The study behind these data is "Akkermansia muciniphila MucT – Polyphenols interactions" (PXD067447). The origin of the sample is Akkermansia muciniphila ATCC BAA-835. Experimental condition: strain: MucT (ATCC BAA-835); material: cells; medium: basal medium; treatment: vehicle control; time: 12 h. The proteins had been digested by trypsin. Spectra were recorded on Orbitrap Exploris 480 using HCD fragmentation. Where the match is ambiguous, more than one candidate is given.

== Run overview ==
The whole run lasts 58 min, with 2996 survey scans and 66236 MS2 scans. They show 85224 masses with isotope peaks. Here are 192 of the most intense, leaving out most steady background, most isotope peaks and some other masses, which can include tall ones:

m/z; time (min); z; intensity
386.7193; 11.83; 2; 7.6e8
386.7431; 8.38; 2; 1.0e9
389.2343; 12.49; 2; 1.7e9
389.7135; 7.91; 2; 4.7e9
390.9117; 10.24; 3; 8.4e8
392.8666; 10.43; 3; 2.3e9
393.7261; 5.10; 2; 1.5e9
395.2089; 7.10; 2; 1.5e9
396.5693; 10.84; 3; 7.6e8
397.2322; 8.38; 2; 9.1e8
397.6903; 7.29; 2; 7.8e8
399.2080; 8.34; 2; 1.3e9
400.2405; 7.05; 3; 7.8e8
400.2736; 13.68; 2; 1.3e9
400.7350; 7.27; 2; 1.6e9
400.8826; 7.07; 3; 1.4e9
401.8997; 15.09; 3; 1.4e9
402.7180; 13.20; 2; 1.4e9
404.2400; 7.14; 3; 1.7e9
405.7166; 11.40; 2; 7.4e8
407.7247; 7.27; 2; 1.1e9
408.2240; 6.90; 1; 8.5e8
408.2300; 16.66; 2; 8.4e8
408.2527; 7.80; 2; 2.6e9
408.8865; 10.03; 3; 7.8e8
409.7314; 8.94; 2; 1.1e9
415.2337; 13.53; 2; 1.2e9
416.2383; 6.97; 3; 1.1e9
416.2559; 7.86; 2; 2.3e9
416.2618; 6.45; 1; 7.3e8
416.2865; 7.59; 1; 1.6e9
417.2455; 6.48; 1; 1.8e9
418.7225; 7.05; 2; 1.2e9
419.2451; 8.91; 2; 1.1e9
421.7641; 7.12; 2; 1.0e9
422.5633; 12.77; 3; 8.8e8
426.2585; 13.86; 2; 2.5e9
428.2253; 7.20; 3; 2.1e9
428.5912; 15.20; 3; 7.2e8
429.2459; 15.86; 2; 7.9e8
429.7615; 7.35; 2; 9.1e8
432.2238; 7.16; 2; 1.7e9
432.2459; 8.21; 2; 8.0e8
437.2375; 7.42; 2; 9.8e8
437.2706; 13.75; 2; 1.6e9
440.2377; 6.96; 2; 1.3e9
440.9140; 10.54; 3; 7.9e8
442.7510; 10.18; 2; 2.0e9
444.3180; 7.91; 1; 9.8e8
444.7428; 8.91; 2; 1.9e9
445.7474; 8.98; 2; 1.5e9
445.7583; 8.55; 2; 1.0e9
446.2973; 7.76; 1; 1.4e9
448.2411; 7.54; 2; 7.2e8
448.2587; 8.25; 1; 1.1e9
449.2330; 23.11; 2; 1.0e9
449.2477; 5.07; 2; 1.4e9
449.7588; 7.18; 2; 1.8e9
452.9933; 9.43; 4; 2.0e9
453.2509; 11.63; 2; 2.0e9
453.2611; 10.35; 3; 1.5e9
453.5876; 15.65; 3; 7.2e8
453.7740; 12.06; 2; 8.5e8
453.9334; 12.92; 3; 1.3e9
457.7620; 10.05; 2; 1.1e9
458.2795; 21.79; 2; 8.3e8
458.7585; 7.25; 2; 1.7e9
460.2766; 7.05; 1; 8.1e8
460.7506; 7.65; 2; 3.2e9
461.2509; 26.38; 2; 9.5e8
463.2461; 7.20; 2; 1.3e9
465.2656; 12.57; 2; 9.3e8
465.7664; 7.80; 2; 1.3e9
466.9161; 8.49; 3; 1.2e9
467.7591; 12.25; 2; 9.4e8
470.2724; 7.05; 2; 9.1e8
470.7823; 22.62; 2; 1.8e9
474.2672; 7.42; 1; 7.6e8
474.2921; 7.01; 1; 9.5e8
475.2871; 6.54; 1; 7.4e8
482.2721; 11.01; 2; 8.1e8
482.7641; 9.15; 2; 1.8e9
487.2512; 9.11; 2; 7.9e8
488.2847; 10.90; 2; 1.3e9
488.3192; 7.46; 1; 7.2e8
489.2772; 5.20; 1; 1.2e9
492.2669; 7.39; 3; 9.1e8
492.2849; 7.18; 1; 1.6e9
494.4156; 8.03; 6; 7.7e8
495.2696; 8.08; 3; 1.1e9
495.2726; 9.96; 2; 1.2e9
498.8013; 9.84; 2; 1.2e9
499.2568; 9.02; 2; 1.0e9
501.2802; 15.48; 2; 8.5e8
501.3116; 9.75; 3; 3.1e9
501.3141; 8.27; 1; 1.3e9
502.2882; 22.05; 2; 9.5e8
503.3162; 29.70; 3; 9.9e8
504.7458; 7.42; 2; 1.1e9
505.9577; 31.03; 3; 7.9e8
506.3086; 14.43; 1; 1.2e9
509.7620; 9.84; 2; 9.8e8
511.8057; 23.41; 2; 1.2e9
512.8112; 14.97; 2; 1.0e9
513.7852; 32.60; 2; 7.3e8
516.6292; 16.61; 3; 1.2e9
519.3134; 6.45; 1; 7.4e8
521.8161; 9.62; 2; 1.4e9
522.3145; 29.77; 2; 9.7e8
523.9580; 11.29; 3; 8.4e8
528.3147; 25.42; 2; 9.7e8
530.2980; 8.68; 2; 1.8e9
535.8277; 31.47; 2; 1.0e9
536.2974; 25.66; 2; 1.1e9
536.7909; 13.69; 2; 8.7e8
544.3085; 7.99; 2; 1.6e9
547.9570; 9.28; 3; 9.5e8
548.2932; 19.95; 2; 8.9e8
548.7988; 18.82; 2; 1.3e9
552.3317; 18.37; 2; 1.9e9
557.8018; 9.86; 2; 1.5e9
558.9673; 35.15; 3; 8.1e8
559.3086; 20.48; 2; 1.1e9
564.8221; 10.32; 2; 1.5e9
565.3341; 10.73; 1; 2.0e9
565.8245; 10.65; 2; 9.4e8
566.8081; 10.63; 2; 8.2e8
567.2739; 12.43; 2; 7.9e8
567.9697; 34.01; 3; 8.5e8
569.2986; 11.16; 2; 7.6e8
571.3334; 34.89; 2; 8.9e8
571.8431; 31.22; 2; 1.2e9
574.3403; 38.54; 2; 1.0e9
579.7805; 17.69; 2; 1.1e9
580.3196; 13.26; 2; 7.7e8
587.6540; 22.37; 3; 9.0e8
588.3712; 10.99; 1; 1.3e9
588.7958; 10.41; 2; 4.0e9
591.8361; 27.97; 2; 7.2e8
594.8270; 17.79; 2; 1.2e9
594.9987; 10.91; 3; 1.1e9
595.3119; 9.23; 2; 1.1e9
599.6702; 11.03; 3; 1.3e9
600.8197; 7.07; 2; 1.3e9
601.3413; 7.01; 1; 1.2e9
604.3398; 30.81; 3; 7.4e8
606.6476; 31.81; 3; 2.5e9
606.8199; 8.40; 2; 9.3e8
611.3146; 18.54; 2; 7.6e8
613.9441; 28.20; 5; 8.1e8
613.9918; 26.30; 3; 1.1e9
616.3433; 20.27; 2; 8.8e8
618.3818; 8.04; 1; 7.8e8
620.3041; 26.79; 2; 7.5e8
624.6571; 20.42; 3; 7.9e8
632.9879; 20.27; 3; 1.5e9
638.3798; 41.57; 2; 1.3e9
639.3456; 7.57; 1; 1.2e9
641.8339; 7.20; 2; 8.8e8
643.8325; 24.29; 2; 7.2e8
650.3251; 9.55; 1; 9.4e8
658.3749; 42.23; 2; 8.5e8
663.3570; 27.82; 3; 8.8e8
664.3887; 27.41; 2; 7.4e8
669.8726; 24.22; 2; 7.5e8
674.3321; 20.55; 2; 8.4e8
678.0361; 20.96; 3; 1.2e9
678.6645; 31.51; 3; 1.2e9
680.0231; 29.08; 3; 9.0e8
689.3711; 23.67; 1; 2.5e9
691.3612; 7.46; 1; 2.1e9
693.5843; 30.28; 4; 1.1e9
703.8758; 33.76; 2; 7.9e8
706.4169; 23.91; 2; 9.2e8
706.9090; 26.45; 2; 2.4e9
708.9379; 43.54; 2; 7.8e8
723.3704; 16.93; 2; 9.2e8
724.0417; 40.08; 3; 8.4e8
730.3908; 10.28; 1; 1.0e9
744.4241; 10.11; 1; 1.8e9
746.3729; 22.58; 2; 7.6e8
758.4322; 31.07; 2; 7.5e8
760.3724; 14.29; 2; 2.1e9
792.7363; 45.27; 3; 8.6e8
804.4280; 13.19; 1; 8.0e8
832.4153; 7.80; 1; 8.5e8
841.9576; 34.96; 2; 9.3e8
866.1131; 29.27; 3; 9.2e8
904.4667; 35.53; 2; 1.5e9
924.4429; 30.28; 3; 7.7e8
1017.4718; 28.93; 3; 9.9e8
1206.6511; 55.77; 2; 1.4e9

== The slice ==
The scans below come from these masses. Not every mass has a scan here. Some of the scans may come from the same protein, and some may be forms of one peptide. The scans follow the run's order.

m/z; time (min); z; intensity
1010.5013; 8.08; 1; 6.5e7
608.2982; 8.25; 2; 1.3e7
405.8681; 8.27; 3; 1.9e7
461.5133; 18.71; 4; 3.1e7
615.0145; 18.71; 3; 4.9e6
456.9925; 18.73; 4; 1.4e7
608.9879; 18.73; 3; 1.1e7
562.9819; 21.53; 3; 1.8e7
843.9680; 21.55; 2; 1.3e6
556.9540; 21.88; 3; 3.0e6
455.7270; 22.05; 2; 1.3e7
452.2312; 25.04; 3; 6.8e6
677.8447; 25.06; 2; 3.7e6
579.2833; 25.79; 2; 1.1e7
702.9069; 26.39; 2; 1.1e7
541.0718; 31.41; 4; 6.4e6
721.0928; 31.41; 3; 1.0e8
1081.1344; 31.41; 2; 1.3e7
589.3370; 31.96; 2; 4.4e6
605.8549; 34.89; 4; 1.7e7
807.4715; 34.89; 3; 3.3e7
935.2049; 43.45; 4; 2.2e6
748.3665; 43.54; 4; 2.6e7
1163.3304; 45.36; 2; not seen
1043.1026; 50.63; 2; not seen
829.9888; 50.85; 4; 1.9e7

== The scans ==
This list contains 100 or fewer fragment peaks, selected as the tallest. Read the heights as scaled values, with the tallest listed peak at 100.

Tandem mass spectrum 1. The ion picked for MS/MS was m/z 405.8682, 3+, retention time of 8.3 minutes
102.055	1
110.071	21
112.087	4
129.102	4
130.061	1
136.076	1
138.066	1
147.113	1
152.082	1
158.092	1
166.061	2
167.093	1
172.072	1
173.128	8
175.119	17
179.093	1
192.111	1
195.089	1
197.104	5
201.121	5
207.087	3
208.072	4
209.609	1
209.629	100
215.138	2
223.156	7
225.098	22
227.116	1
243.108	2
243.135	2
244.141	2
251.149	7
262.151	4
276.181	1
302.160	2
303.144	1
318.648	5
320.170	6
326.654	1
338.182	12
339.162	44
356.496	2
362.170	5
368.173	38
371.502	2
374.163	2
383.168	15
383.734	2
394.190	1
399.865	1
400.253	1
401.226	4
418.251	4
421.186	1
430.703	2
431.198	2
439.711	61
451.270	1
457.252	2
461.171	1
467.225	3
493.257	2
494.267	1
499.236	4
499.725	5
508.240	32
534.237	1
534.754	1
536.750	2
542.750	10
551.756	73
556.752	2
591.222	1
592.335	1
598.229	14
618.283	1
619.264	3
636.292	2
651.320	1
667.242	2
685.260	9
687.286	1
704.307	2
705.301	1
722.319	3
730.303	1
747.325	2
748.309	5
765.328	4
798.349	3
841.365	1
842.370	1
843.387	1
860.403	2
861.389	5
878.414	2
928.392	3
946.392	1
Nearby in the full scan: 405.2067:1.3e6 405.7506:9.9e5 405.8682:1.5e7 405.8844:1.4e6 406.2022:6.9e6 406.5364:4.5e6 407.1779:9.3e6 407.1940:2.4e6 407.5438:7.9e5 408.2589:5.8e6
Peptide call: ISHLECDSRR [very strong, 99%]
Peak identities: 175.12 -> y1; 418.25 -> y3; 209.63 -> y3(2+); 636.29 -> y5; 318.65 -> y5(2+); 765.33 -> y6; 383.17 -> y6(2+); 878.41 -> y7; 439.71 -> y7(2+); 508.24 -> y8(2+); 339.16 -> y8(3+); 551.76 -> y9(2+); 368.17 -> y9(3+); 201.12 -> b2; 338.18 -> b3; 451.27 -> b4; 798.35 -> b7; 158.09 -> y1-17; 401.23 -> y3-17; 619.26 -> y5-17; 747.33 -> y6-18; 748.31 -> y6-17; 374.16 -> y6-18(2+); 860.40 -> y7-18; 861.39 -> y7-17; 430.70 -> y7-18(2+); 431.20 -> y7-17(2+); 499.24 -> y8-18(2+); 499.73 -> y8-17(2+); 542.75 -> y9-18(2+); 320.17 -> b3-18; 173.13 -> a2; 399.87 -> parent-18(3+); 197.10 -> internal SH-28; 207.09 -> internal SH-18; 215.14 -> internal LE-28; 223.16 -> internal HL-28; 225.10 -> internal SH; 243.14 -> internal LE; 244.14 -> internal SR; 251.15 -> internal HL; 461.17 -> internal LECD; 467.23 -> internal SHLE; 102.06 -> imm E; 110.07 -> imm H; 112.09 -> imm R-17

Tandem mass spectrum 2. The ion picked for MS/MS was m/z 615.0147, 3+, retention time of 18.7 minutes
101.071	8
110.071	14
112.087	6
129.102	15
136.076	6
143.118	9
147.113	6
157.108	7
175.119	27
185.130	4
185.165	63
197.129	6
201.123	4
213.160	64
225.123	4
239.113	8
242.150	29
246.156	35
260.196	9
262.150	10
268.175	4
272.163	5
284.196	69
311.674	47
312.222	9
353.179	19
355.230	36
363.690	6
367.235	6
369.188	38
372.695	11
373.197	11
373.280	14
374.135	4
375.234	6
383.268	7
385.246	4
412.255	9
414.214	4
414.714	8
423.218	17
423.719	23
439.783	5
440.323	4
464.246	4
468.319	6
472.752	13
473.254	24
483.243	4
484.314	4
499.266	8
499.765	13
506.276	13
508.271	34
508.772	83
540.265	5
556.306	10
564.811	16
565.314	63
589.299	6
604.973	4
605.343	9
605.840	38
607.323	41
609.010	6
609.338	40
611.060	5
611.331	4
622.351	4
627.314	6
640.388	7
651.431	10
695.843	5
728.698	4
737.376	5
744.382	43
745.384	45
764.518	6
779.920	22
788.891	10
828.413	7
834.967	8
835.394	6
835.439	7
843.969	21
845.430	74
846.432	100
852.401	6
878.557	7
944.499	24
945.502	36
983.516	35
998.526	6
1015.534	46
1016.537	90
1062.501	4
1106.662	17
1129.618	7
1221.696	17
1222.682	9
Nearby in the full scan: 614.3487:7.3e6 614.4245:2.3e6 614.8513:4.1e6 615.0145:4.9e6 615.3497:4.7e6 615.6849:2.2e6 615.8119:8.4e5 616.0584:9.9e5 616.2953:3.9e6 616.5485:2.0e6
Peptide call: RKPVAVINIDDAYGRR [very strong, 99%]
Peak identities: 175.12 -> y1; 311.67 -> y5(2+); 737.38 -> y6; 369.19 -> y6(2+); 852.40 -> y7; 483.24 -> y8(2+); 540.27 -> y9(2+); 779.92 -> y14(2+); 843.97 -> y15(2+); 651.43 -> b6; 764.52 -> b7; 878.56 -> b8; 439.78 -> b8(2+); 1106.66 -> b10; 1221.70 -> b11; 834.97 -> b15(2+); 157.11 -> y1-18; 1062.50 -> y9-17; 268.18 -> b2-17; 609.01 -> parent-18(3+); 609.34 -> parent-17(3+); 112.09 -> imm R-17; 136.08 -> imm Y
Probable second peptide in the scan: VLAVTHTMISR, 2+, precursor 614.35. Ions: 213.16 -> b2; 262.15 -> y2; 284.20 -> b3; 375.23 -> y3; 383.27 -> b4; 484.31 -> b5; 506.28 -> y4; 607.32 -> y5; 744.38 -> y6; 845.43 -> y7; 944.50 -> y8; 1015.53 -> y9

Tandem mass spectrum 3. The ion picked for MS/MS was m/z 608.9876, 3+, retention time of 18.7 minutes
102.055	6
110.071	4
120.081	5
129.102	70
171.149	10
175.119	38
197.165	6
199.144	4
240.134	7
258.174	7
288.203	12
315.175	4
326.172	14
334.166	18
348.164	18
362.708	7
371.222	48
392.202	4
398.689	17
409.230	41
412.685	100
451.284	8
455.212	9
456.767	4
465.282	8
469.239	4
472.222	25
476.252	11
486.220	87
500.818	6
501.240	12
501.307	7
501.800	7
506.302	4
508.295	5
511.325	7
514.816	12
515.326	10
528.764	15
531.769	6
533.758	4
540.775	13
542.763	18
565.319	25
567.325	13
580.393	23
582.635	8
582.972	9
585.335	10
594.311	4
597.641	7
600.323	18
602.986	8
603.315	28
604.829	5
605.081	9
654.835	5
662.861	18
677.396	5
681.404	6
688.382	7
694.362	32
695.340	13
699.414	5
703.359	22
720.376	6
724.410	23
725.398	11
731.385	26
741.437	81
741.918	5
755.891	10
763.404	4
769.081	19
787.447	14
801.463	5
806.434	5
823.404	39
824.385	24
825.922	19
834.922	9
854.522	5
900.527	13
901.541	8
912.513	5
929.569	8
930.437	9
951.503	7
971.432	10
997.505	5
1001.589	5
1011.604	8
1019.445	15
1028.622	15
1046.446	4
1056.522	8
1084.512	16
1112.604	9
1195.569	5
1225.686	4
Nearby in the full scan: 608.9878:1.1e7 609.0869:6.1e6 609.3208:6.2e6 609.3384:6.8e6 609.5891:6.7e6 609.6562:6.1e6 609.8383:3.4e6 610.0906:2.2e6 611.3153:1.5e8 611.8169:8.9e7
Peptide call: GTRADGHEFIPEAIRR [very strong, 99%]
Peak identities: 175.12 -> y1; 258.17 -> y4(2+); 741.44 -> y6; 371.22 -> y6(2+); 854.52 -> y7; 1001.59 -> y8; 662.86 -> y11(2+); 720.38 -> y12(2+); 755.89 -> y13(2+); 315.18 -> b3; 501.24 -> b5; 348.16 -> b7(2+); 412.69 -> b8(2+); 971.43 -> b9; 486.22 -> b9(2+); 1084.51 -> b10; 542.76 -> b10(2+); 825.92 -> b15(2+); 724.41 -> y6-17; 362.71 -> y6-17(2+); 533.76 -> b10-18(2+); 1056.52 -> a10; 602.99 -> parent-18(3+); 603.32 -> parent-17(3+); 567.33 -> internal PEAIR; 102.06 -> imm E; 110.07 -> imm H; 120.08 -> imm F
Probable second peptide in the scan: KIASRPYIVPLDEKEEGVPHR, 4+, precursor 609.09. Ions: 409.23 -> y3; 508.30 -> y4; 565.32 -> y5; 694.36 -> y6; 823.40 -> y7; 951.50 -> y8; 1028.62 -> b9; 1195.57 -> y10

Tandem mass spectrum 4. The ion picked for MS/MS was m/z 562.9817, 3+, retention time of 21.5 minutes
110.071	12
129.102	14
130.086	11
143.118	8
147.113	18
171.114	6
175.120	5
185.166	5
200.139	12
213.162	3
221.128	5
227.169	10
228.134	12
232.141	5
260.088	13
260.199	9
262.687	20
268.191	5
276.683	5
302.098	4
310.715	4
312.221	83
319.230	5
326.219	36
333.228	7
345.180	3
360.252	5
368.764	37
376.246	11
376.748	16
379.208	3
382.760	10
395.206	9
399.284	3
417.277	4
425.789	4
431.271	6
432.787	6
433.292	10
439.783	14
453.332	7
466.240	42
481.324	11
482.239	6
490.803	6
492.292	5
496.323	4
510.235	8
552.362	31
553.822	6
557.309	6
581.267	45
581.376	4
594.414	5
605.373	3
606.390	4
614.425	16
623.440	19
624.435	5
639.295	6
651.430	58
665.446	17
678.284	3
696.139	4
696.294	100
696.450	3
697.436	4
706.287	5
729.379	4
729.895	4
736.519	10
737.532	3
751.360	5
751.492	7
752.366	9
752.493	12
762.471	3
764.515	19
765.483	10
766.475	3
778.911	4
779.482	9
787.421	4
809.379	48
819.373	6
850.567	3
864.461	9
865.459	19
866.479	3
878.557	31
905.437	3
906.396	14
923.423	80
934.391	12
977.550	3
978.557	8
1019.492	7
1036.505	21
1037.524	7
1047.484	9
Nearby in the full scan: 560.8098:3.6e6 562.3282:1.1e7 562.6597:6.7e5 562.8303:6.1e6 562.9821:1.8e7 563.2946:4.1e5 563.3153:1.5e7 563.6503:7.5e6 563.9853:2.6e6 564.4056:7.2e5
Compared with scan 2, this peptide measures about 156.10 Da lighter. Shared peaks include scan 2's b6, b7, b8, b8(2+) and y1. Shifted by that mass: scan 2's y6 to 581.27 (y5 here), y7 to 696.29 (y6 here).
Peptide call: RKPVAVINIDDAYGR [very strong, 99%]
Peak identities: 175.12 -> y1; 232.14 -> y2; 395.21 -> y3; 466.24 -> y4; 581.27 -> y5; 696.29 -> y6; 809.38 -> y7; 923.42 -> y8; 1036.51 -> y9; 481.32 -> b4; 552.36 -> b5; 276.68 -> b5(2+); 651.43 -> b6; 326.22 -> b6(2+); 764.52 -> b7; 382.76 -> b7(2+); 878.56 -> b8; 439.78 -> b8(2+); 496.32 -> b9(2+); 678.28 -> y6-18; 906.40 -> y8-17; 431.27 -> b8-17(2+); 453.33 -> a4; 736.52 -> a7; 850.57 -> a8; 557.31 -> parent-17(3+); 143.12 -> internal VA-28; 171.11 -> internal VA; 200.14 -> internal IN-28; 228.13 -> internal IN; 302.10 -> internal DDA

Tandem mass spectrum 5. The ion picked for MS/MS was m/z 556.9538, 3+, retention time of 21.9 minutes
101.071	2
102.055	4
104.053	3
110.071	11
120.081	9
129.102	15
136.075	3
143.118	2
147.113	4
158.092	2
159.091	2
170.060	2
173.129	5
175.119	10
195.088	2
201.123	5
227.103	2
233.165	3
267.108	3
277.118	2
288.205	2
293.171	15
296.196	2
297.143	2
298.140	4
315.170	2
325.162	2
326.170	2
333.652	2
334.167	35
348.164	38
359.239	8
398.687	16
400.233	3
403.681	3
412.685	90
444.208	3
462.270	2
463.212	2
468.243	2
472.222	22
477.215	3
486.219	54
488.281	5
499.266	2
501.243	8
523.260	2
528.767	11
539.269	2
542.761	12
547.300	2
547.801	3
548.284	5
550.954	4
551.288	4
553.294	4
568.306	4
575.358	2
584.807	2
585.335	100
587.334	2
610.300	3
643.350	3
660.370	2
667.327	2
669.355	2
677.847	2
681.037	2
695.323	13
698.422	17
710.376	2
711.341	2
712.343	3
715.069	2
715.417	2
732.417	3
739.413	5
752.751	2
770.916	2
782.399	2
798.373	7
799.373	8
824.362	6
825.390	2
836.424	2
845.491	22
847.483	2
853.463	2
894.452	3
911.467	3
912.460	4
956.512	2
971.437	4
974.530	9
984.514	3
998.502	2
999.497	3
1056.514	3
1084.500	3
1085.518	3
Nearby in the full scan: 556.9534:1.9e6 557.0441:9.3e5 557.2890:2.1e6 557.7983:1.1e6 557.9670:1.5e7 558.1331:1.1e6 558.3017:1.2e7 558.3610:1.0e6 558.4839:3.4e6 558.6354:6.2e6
Against scan 3, this peptide measures about 156.10 Da lighter. Recurring here: that scan's b5, b7(2+), b8(2+), b9, b9(2+), b10, b10(2+) and y1. Shifted by that mass, divided by the ion's charge: that scan's y6 to 585.34 (y5 here), y6(2+) to 293.17 (y5(2+) here), y7 to 698.42 (y6 here), y8 to 845.49 (y7 here), y11(2+) to 584.81 (y10(2+) here).
Peptide call: GTRADGHEFIPEAIR [very strong, 99%]
Peak identities: 175.12 -> y1; 288.21 -> y2; 359.24 -> y3; 488.28 -> y4; 585.34 -> y5; 293.17 -> y5(2+); 698.42 -> y6; 845.49 -> y7; 974.53 -> y8; 584.81 -> y10(2+); 677.85 -> y12(2+); 158.09 -> b3(2+); 501.24 -> b5; 695.32 -> b7; 348.16 -> b7(2+); 824.36 -> b8; 412.69 -> b8(2+); 971.44 -> b9; 486.22 -> b9(2+); 1084.50 -> b10; 542.76 -> b10(2+); 568.31 -> y5-17; 956.51 -> y8-18; 547.30 -> y9-18(2+); 403.68 -> b8-18(2+); 477.22 -> b9-18(2+); 667.33 -> a7; 1056.51 -> a10; 550.95 -> parent-18(3+); 195.09 -> internal GH; 227.10 -> internal PE; 267.11 -> internal HE; 277.12 -> internal EF; 298.14 -> internal PEA; 102.06 -> imm E; 110.07 -> imm H; 120.08 -> imm F; 551.29 -> parent-18(3+) isotope

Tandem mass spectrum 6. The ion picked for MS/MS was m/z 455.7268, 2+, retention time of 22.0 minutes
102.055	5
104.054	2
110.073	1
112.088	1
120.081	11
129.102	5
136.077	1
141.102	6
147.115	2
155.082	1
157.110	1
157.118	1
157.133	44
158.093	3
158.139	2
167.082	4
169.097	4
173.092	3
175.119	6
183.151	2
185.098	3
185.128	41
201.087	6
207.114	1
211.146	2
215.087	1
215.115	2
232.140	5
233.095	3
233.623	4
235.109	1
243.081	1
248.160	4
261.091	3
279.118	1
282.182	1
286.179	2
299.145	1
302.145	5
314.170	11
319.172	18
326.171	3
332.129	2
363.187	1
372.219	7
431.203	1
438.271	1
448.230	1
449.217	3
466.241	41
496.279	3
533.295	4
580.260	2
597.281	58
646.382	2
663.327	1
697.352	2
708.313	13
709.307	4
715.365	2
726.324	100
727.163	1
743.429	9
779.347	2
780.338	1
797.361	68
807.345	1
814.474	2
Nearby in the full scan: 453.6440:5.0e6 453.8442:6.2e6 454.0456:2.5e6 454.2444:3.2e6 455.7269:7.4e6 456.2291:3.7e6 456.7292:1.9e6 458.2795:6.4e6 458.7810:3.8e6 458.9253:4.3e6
Peptide call: LAEMFSGR [very strong, 99%]
Peak identities: 175.12 -> y1; 232.14 -> y2; 319.17 -> y3; 466.24 -> y4; 233.62 -> y4(2+); 597.28 -> y5; 299.15 -> y5(2+); 726.32 -> y6; 797.36 -> y7; 185.13 -> b2; 314.17 -> b3; 158.09 -> y1-17; 215.12 -> y2-17; 302.15 -> y3-17; 448.23 -> y4-18; 449.22 -> y4-17; 580.26 -> y5-17; 708.31 -> y6-18; 779.35 -> y7-18; 780.34 -> y7-17; 157.13 -> a2; 286.18 -> a3; 173.09 -> internal AE-28; 201.09 -> internal AE; 207.11 -> internal FS-28; 233.10 -> internal EM-28; 235.11 -> internal FS; 243.08 -> internal EM-18; 261.09 -> internal EM; 279.12 -> internal MF; 332.13 -> internal AEM; 102.06 -> imm E; 104.05 -> imm M; 112.09 -> imm R-17; 120.08 -> imm F; 158.14 -> a2 isotope

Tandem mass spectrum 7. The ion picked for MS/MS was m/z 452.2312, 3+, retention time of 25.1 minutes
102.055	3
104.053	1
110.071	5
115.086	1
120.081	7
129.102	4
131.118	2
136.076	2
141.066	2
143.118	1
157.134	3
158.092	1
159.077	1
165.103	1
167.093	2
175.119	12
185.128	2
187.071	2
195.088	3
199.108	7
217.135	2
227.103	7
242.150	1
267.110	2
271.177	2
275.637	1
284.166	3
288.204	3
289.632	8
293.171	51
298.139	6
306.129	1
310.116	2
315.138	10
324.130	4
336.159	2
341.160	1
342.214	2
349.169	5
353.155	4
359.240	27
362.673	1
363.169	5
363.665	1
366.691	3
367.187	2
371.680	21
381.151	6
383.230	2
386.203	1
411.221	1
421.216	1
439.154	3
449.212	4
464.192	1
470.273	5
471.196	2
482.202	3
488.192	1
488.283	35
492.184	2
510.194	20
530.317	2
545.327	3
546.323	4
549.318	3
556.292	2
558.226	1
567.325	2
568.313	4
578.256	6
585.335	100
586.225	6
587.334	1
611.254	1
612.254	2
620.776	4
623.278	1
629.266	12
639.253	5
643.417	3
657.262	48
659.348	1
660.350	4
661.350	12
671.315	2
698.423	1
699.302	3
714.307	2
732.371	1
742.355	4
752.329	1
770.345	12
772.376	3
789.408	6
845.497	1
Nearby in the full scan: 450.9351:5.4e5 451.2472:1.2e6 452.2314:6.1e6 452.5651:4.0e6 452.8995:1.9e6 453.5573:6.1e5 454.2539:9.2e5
Relative to scan 5, the neutral mass is about 314.17 Da lighter. The peaks in common include that scan's y1, y2, y3, y4, y5, y5(2+) and y6. Shifted by that mass: that scan's b5 to 187.07 (b2 here), b7 to 381.15 (b4 here), b8 to 510.19 (b5 here), b9 to 657.26 (b6 here), b10 to 770.35 (b7 here).
Peptide call: ADGHEFIPEAIR [very strong, 99%]
Peak identities: 175.12 -> y1; 288.20 -> y2; 359.24 -> y3; 488.28 -> y4; 585.34 -> y5; 293.17 -> y5(2+); 698.42 -> y6; 556.29 -> y9(2+); 187.07 -> b2; 381.15 -> b4; 510.19 -> b5; 657.26 -> b6; 770.35 -> b7; 158.09 -> y1-17; 271.18 -> y2-17; 342.21 -> y3-17; 470.27 -> y4-18; 567.33 -> y5-18; 568.31 -> y5-17; 284.17 -> y5-18(2+); 492.18 -> b5-18; 639.25 -> b6-18; 752.33 -> b7-18; 159.08 -> a2; 353.16 -> a4; 482.20 -> a5; 629.27 -> a6; 742.36 -> a7; 157.13 -> internal AI-28; 167.09 -> internal GH-28; 185.13 -> internal AI; 195.09 -> internal GH; 199.11 -> internal PE-28; 227.10 -> internal PE; 267.11 -> internal HE; 298.14 -> internal PEA; 310.12 -> internal DGH; 324.13 -> internal GHE; 411.22 -> internal IPEA; 439.15 -> internal DGHE; 471.20 -> internal GHEF; 102.06 -> imm E; 110.07 -> imm H; 120.08 -> imm F

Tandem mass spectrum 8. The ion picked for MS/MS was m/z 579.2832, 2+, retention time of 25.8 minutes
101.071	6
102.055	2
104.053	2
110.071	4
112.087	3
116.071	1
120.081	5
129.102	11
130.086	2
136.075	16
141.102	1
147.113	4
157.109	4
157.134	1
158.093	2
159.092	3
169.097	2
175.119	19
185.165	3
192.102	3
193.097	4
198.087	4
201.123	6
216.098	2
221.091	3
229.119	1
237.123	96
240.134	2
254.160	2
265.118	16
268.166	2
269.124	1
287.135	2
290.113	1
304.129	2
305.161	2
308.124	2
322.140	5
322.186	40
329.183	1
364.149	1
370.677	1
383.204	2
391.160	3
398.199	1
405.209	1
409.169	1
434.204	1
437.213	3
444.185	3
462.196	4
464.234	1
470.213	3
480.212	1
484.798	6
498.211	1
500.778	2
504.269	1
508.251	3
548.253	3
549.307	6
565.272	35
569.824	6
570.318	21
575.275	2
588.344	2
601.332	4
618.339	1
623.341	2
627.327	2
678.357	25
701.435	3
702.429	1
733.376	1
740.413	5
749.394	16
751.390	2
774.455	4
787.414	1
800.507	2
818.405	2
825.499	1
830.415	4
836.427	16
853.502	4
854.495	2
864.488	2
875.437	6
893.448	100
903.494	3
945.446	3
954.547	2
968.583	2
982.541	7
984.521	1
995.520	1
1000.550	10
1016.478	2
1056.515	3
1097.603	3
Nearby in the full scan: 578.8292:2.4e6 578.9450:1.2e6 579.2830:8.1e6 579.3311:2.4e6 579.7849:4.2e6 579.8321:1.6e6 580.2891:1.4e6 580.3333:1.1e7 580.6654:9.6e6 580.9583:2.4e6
Peptide call: TYGSALGADFR [very strong, 99%]
Peak identities: 175.12 -> y1; 322.19 -> y2; 437.21 -> y3; 508.25 -> y4; 565.27 -> y5; 678.36 -> y6; 749.39 -> y7; 836.43 -> y8; 893.45 -> y9; 1056.52 -> y10; 265.12 -> b2; 322.14 -> b3; 409.17 -> b4; 480.21 -> b5; 157.11 -> y1-18; 158.09 -> y1-17; 305.16 -> y2-17; 875.44 -> y9-18; 304.13 -> b3-18; 391.16 -> b4-18; 462.20 -> b5-18; 237.12 -> a2; 193.10 -> internal YG-28; 198.09 -> internal GSA-18; 216.10 -> internal GSA; 221.09 -> internal YG; 290.11 -> internal YGS-18; 308.12 -> internal YGS; 329.18 -> internal GSAL; 112.09 -> imm R-17; 120.08 -> imm F; 136.08 -> imm Y
Probable second peptide in the scan: RPEMLLLER, 2+, precursor 578.83. Ions: 254.16 -> b2; 383.20 -> b3; 627.33 -> b5; 740.41 -> b6; 774.46 -> y6; 853.50 -> b7; 903.49 -> y7; 982.54 -> b8; 1000.55 -> y8

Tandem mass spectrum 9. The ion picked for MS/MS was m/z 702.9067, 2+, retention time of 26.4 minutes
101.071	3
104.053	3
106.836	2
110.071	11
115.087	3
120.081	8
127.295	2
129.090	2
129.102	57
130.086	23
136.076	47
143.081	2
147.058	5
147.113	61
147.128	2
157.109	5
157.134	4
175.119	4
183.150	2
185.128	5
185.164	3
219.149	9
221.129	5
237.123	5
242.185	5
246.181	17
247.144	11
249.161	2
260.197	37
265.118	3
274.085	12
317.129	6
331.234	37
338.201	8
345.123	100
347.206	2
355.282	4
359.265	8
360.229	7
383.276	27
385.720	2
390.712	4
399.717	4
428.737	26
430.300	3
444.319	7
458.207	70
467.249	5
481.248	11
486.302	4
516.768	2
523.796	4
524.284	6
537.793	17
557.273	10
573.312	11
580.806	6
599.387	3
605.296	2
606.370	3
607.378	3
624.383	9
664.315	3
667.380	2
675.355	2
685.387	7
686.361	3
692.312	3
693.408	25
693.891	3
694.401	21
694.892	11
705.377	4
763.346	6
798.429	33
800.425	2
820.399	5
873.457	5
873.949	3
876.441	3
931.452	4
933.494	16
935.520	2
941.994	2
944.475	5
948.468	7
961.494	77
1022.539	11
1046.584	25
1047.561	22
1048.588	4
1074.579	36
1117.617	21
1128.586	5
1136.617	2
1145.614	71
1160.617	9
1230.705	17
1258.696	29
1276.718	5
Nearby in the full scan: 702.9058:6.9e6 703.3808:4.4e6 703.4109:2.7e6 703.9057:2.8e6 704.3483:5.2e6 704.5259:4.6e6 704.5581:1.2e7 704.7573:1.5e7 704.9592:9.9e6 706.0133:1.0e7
Peptide call: RILPGSC(pam)YIALK [strong, 90%]
Peak identities: 147.11 -> y1; 260.20 -> y2; 331.23 -> y3; 444.32 -> y4; 607.38 -> y5; 1022.54 -> y9; 383.28 -> b3; 624.38 -> b6; 798.43 -> b7; 399.72 -> b7(2+); 961.49 -> b8; 481.25 -> b8(2+); 1074.58 -> b9; 537.79 -> b9(2+); 1145.61 -> b10; 573.31 -> b10(2+); 1258.70 -> b11; 129.10 -> y1-18; 130.09 -> y1-17; 242.19 -> y2-18; 1117.62 -> y10-18; 606.37 -> b6-18; 390.71 -> b7-18(2+); 944.48 -> b8-17; 1128.59 -> b10-17; 355.28 -> a3; 933.49 -> a8; 1046.58 -> a9; 1230.71 -> a11; 157.13 -> internal IA-28; 185.13 -> internal IA; 692.31 -> internal PGSC(pam)YI; 136.08 -> imm Y

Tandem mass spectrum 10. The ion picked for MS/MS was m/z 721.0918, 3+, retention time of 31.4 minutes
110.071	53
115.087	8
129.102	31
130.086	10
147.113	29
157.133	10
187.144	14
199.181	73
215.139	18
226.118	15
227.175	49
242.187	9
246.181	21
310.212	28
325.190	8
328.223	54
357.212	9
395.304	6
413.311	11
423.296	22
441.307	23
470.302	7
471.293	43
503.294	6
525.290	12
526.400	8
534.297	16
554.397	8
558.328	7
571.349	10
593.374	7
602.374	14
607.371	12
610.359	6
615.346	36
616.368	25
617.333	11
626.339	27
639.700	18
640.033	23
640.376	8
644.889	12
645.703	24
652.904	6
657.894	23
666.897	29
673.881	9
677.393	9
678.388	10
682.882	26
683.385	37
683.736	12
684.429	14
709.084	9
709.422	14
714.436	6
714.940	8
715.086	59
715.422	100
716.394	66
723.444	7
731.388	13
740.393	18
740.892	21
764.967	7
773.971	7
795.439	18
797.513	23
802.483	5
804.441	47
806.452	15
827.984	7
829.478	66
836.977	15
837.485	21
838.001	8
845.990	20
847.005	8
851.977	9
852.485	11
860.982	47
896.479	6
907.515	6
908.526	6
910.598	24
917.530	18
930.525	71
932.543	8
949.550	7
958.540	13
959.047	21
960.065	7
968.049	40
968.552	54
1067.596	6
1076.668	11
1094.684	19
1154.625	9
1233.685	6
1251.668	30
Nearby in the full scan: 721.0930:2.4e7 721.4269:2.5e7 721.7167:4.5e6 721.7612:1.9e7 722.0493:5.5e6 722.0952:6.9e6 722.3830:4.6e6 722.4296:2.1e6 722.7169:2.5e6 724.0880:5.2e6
Peptide call: LLTLLKDLPSHTLTGSPQVK [very strong, 99%]
Peak identities: 147.11 -> y1; 246.18 -> y2; 471.29 -> y4; 558.33 -> y5; 615.35 -> y6; 716.39 -> y7; 829.48 -> y8; 930.53 -> y9; 1067.60 -> y10; 534.30 -> y10(2+); 1154.63 -> y11; 1251.67 -> y12; 626.34 -> y12(2+); 682.88 -> y13(2+); 740.39 -> y14(2+); 804.44 -> y15(2+); 860.98 -> y16(2+); 917.53 -> y17(2+); 968.05 -> y18(2+); 645.70 -> y18(3+); 227.18 -> b2; 328.22 -> b3; 441.31 -> b4; 554.40 -> b5; 797.51 -> b7; 910.60 -> b8; 1094.68 -> b10; 616.37 -> b11(2+); 666.90 -> b12(2+); 723.44 -> b13(2+); 773.97 -> b14(2+); 802.48 -> b15(2+); 845.99 -> b16(2+); 958.54 -> b18(2+); 129.10 -> y1-18; 130.09 -> y1-17; 357.21 -> y3-17; 525.29 -> y10-18(2+); 617.33 -> y12-18(2+); 673.88 -> y13-18(2+); 731.39 -> y14-18(2+); 795.44 -> y15-18(2+); 851.98 -> y16-18(2+); 908.53 -> y17-18(2+); 959.05 -> y18-18(2+); 310.21 -> b3-18; 423.30 -> b4-18; 1076.67 -> b10-18; 607.37 -> b11-18(2+); 657.89 -> b12-18(2+); 714.44 -> b13-18(2+); 764.97 -> b14-18(2+); 836.98 -> b16-18(2+); 837.49 -> b16-17(2+); 949.55 -> b18-18(2+); 199.18 -> a2; 413.31 -> a4; 526.40 -> a5; 715.09 -> parent-18(3+); 715.42 -> parent-17(3+); 187.14 -> internal LT-28; 215.14 -> internal LT; 226.12 -> internal PQ; 242.19 -> internal LK; 325.19 -> internal PQV; 110.07 -> imm H; 683.39 -> y13(2+) isotope; 714.94 -> b13-18(2+) isotope; 740.89 -> y14(2+) isotope; 852.49 -> y16-18(2+) isotope; 968.55 -> y18(2+) isotope

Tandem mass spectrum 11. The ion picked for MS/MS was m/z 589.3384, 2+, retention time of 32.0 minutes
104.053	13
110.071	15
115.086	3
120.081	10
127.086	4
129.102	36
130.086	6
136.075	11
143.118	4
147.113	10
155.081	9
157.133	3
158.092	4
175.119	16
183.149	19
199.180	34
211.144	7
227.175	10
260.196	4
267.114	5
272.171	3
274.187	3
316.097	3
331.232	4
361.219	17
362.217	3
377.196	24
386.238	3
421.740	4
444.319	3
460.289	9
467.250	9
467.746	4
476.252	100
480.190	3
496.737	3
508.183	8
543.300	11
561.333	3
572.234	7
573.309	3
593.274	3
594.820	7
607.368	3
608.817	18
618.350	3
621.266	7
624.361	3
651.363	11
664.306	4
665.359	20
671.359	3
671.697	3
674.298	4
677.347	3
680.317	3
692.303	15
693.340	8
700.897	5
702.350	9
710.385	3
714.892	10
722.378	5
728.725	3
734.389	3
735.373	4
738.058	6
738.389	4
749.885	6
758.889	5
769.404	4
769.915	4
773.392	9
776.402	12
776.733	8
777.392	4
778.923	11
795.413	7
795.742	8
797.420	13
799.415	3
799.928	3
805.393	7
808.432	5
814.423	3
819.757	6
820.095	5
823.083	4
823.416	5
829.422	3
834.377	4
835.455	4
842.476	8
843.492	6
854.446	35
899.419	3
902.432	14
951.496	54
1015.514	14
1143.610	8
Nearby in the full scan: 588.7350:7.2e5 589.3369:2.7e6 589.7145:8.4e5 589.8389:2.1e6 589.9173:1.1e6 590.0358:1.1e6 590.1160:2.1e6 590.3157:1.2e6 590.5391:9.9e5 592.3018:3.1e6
Compared with scan 9, the neutral mass is about 227.14 Da lighter. The peaks in common include that scan's y1, y2, y3 and y4.
Peptide call: ILPGSCYIALK [very strong, 99%]
Peak identities: 147.11 -> y1; 260.20 -> y2; 331.23 -> y3; 444.32 -> y4; 710.39 -> y6; 797.42 -> y7; 854.45 -> y8; 951.50 -> y9; 476.25 -> y9(2+); 227.18 -> b2; 129.10 -> y1-18; 130.09 -> y1-17; 467.25 -> y9-18(2+); 829.42 -> b8-18; 199.18 -> a2; 508.18 -> internal PGSCY; 621.27 -> internal PGSCYI; 136.08 -> imm Y

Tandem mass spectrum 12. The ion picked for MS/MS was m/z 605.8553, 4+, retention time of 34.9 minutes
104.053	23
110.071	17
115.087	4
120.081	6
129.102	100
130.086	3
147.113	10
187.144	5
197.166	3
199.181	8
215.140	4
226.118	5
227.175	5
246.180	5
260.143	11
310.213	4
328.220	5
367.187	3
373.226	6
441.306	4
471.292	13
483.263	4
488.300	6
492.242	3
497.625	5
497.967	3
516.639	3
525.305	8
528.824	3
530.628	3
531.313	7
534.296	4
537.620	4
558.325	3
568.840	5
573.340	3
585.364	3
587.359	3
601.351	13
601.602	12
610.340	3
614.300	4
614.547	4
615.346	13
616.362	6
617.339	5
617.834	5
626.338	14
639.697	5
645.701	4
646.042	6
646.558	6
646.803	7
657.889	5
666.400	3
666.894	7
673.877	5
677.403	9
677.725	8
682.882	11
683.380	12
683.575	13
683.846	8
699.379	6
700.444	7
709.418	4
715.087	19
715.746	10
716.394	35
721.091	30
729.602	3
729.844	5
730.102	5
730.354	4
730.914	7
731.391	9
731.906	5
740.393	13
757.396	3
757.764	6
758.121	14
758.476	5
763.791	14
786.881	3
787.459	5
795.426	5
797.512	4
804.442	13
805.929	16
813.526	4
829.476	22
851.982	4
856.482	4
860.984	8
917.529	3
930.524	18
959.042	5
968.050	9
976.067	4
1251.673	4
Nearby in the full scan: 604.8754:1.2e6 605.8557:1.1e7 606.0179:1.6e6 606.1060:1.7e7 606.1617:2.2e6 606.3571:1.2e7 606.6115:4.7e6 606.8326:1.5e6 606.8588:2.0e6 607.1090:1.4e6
Compared with scan 10, the neutral mass is about 259.14 Da heavier. Shared peaks include scan 10's y12(2+), y13(2+), y14(2+), y15(2+), y16(2+), y17(2+), y18(2+) and y18(3+). Shifted by that mass: scan 10's b3 to 587.36 (b5 here), b4 to 700.44 (b6 here), b5 to 813.53 (b7 here).
Peptide call: MKLLTLLKDLPSHTLTGSPQVK [very strong, 99%]
Peak identities: 147.11 -> y1; 246.18 -> y2; 471.29 -> y4; 558.33 -> y5; 615.35 -> y6; 716.39 -> y7; 829.48 -> y8; 930.52 -> y9; 534.30 -> y10(2+); 1251.67 -> y12; 626.34 -> y12(2+); 682.88 -> y13(2+); 740.39 -> y14(2+); 804.44 -> y15(2+); 860.98 -> y16(2+); 917.53 -> y17(2+); 968.05 -> y18(2+); 645.70 -> y18(3+); 721.09 -> y20(3+); 763.79 -> y21(3+); 260.14 -> b2; 373.23 -> b3; 587.36 -> b5; 700.44 -> b6; 813.53 -> b7; 528.82 -> b9(2+); 585.36 -> b10(2+); 497.63 -> b13(3+); 531.31 -> b14(3+); 129.10 -> y1-18; 130.09 -> y1-17; 617.34 -> y12-18(2+); 673.88 -> y13-18(2+); 731.39 -> y14-18(2+); 851.98 -> y16-18(2+); 959.04 -> y18-18(2+); 787.46 -> b14-18(2+); 601.35 -> parent-18(4+); 601.60 -> parent-17(4+); 187.14 -> internal LT-28; 199.18 -> internal LL-28; 215.14 -> internal LT; 226.12 -> internal PQ; 227.18 -> internal LL; 441.31 -> internal LLTL; 104.05 -> imm M; 110.07 -> imm H; 683.38 -> y13(2+) isotope

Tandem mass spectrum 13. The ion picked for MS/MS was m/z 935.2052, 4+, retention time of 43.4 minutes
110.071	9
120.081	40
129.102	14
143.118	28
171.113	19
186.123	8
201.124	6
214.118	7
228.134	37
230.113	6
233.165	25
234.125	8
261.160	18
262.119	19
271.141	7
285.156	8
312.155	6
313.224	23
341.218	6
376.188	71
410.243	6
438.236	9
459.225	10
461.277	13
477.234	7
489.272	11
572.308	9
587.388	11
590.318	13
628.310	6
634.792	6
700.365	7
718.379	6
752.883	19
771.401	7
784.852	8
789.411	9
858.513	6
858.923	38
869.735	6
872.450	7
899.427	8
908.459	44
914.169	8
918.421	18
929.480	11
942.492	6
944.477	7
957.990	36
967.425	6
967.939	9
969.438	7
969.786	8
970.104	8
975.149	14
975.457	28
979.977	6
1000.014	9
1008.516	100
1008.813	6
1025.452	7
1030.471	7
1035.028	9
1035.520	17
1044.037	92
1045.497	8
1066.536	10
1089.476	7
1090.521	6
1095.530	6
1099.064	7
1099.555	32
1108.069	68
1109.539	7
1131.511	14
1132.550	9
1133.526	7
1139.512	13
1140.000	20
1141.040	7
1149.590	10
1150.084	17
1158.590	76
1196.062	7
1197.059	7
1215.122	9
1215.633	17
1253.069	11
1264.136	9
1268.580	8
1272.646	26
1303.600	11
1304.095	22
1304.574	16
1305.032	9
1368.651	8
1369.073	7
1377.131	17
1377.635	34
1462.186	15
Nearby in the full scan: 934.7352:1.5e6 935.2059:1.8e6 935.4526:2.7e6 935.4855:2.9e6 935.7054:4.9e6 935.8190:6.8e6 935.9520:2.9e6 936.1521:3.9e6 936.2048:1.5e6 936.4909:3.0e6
Peptide call: VAGINFNVGIFTNLTQDHLDYHHTMENYFQAK [very strong, 99%]
Peak identities: 899.43 -> y7; 1030.47 -> y8; 1131.51 -> y9; 1268.58 -> y10; 634.79 -> y10(2+); 784.85 -> y12(2+); 967.43 -> y15(2+); 1139.51 -> y18(2+); 1196.06 -> y19(2+); 1253.07 -> y20(2+); 1303.60 -> y21(2+); 1377.13 -> y22(2+); 918.42 -> y22(3+); 1462.19 -> y24(2+); 171.11 -> b2; 228.13 -> b3; 341.22 -> b4; 872.45 -> b9; 129.10 -> y1-18; 201.12 -> y2-17; 438.24 -> b5-17; 1215.63 -> b12-18; 1158.59 -> b21-17(2+); 143.12 -> a2; 313.22 -> a4; 271.14 -> internal NVG; 285.16 -> internal GIN; 110.07 -> imm H; 120.08 -> imm F; 1304.10 -> y21(2+) isotope; 1377.64 -> y22(2+) isotope

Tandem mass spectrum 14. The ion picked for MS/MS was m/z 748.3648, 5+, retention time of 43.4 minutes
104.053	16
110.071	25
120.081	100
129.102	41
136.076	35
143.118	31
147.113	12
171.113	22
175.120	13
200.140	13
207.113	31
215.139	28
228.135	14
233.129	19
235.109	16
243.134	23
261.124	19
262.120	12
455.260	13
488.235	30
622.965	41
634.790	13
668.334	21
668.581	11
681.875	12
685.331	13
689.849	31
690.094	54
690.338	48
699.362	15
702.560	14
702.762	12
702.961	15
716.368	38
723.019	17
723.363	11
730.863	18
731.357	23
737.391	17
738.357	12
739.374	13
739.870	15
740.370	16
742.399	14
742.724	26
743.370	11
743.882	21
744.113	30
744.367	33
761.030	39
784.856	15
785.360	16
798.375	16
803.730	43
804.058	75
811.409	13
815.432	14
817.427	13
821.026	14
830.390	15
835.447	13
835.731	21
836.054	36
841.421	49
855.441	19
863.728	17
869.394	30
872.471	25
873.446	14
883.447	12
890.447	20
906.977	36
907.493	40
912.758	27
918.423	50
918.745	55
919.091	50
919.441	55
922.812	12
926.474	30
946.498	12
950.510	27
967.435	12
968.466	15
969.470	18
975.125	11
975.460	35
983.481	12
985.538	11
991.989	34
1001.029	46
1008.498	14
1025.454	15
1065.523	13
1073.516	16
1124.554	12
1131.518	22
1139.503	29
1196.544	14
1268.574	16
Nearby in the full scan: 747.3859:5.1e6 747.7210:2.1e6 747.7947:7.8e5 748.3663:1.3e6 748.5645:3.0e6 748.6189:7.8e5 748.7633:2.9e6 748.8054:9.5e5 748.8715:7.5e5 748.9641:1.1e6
Same neutral mass as scan 13, in a different charge state and at about the same time. The peaks in common include scan 13's b3, y9, y10, y10(2+), y12(2+), y15(2+), y18(2+) and y22(3+).
Peptide call: VAGINFNVGIFTNLTQDHLDYHHTMENYFQAK [strong, 90%]
Peak identities: 147.11 -> y1; 1131.52 -> y9; 1268.57 -> y10; 634.79 -> y10(2+); 784.86 -> y12(2+); 967.44 -> y15(2+); 1139.50 -> y18(2+); 869.39 -> y21(3+); 918.42 -> y22(3+); 975.13 -> y24(3+); 171.11 -> b2; 228.14 -> b3; 455.26 -> b5; 716.37 -> b7; 815.43 -> b8; 872.47 -> b9; 985.54 -> b10; 129.10 -> y1-18; 855.44 -> b9-17; 143.12 -> a2; 200.14 -> a3; 104.05 -> imm M; 110.07 -> imm H; 120.08 -> imm F; 136.08 -> imm Y; 785.36 -> y12(2+) isotope; 975.46 -> y24(3+) isotope

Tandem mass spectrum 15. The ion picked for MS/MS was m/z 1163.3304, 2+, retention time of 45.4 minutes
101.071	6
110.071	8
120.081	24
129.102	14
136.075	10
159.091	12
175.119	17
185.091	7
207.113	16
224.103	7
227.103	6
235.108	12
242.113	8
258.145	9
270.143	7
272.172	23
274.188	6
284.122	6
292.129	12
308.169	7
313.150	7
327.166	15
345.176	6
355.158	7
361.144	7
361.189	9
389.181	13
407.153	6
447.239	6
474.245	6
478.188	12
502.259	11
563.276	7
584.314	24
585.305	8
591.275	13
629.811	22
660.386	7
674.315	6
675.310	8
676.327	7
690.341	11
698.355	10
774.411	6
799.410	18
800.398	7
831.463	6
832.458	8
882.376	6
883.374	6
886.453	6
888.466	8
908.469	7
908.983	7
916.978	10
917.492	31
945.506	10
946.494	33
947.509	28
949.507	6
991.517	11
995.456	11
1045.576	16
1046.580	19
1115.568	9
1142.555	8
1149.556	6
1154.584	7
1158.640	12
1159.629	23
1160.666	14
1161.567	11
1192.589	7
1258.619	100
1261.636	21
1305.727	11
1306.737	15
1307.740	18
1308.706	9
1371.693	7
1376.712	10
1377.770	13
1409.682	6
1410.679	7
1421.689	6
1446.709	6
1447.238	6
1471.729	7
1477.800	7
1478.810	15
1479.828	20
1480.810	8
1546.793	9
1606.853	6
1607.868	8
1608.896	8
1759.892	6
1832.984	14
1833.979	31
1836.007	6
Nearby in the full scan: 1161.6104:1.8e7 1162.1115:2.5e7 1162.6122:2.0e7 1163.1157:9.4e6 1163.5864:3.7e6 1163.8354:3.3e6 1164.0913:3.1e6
Peptide call: no peptide assigned

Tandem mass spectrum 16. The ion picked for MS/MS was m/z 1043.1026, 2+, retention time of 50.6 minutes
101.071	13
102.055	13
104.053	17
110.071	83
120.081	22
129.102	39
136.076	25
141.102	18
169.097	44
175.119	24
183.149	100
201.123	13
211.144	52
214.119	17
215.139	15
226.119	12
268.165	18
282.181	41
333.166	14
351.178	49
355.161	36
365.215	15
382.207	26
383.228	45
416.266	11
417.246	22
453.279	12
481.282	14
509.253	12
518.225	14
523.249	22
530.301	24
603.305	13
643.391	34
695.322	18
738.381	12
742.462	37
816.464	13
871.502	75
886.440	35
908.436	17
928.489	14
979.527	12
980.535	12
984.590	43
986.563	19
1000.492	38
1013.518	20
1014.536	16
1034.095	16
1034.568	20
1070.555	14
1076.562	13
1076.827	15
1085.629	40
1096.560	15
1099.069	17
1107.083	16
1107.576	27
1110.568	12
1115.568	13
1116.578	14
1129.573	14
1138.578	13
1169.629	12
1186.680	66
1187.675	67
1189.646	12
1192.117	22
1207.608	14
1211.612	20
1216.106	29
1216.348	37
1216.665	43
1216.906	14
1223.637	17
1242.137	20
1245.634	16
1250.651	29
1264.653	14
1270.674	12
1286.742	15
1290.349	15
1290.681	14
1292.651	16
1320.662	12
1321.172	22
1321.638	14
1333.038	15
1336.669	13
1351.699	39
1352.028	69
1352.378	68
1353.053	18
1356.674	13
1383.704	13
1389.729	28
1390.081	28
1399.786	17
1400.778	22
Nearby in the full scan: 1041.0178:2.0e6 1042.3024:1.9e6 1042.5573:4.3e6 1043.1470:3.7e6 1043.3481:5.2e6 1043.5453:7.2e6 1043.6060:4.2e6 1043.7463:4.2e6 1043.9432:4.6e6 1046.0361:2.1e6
Peptide call: not identified
Some peaks fit a peptide that may have been co-isolated: PIATPEQYITMLETAKKEGYAYPAVNVTTIEVINGALR, 4+, precursor 1042.05. Ions: 175.12 -> y1; 211.14 -> b2; 282.18 -> b3; 383.23 -> b4; 530.30 -> y5; 643.39 -> y6; 742.46 -> y7; 871.50 -> y8; 984.59 -> y9; 1085.63 -> y10; 1186.68 -> y11; 1399.79 -> y13

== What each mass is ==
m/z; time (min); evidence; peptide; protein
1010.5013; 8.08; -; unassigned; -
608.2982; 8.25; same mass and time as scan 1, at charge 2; ISHLECDSRR; murE
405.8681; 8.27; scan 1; ISHLECDSRR; murE
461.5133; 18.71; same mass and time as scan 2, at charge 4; RKPVAVINIDDAYGRR; murE
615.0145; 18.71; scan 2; RKPVAVINIDDAYGRR; murE
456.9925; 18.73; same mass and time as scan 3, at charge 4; GTRADGHEFIPEAIRR; murE
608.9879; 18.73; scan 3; GTRADGHEFIPEAIRR; murE
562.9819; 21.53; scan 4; RKPVAVINIDDAYGR; murE
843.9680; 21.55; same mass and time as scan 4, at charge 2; RKPVAVINIDDAYGR; murE
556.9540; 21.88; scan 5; GTRADGHEFIPEAIR; murE
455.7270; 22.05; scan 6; LAEMFSGR; murE
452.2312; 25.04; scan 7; ADGHEFIPEAIR; murE
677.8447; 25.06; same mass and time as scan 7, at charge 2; ADGHEFIPEAIR; murE
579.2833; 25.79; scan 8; TYGSALGADFR; murE
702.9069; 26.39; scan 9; RILPGSC(pam)YIALK; murE
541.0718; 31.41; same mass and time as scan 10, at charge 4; LLTLLKDLPSHTLTGSPQVK; murE
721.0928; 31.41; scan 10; LLTLLKDLPSHTLTGSPQVK; murE
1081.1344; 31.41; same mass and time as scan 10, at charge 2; LLTLLKDLPSHTLTGSPQVK; murE
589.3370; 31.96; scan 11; ILPGSCYIALK; murE
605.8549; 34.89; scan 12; MKLLTLLKDLPSHTLTGSPQVK; murE
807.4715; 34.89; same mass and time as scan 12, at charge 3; MKLLTLLKDLPSHTLTGSPQVK; murE
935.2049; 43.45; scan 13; VAGINFNVGIFTNLTQDHLDYHHTMENYFQAK; murE
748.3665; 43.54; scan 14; VAGINFNVGIFTNLTQDHLDYHHTMENYFQAK; murE
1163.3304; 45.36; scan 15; unassigned; -
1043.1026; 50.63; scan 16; unassigned; -
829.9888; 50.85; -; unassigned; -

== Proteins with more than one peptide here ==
- Scans 1, 2, 3, 4, 5, 6, 7, 8, 9, 10, 11, 12, 13 and 14: 13 peptides of UDP-N-acetylmuramoyl-L-alanyl-D-glutamate--2,6-diaminopimelate ligase (murE, B2UPL3). These scans cover residues 1-59, 191-222, 237-260 and 265-275 of its 501 residues.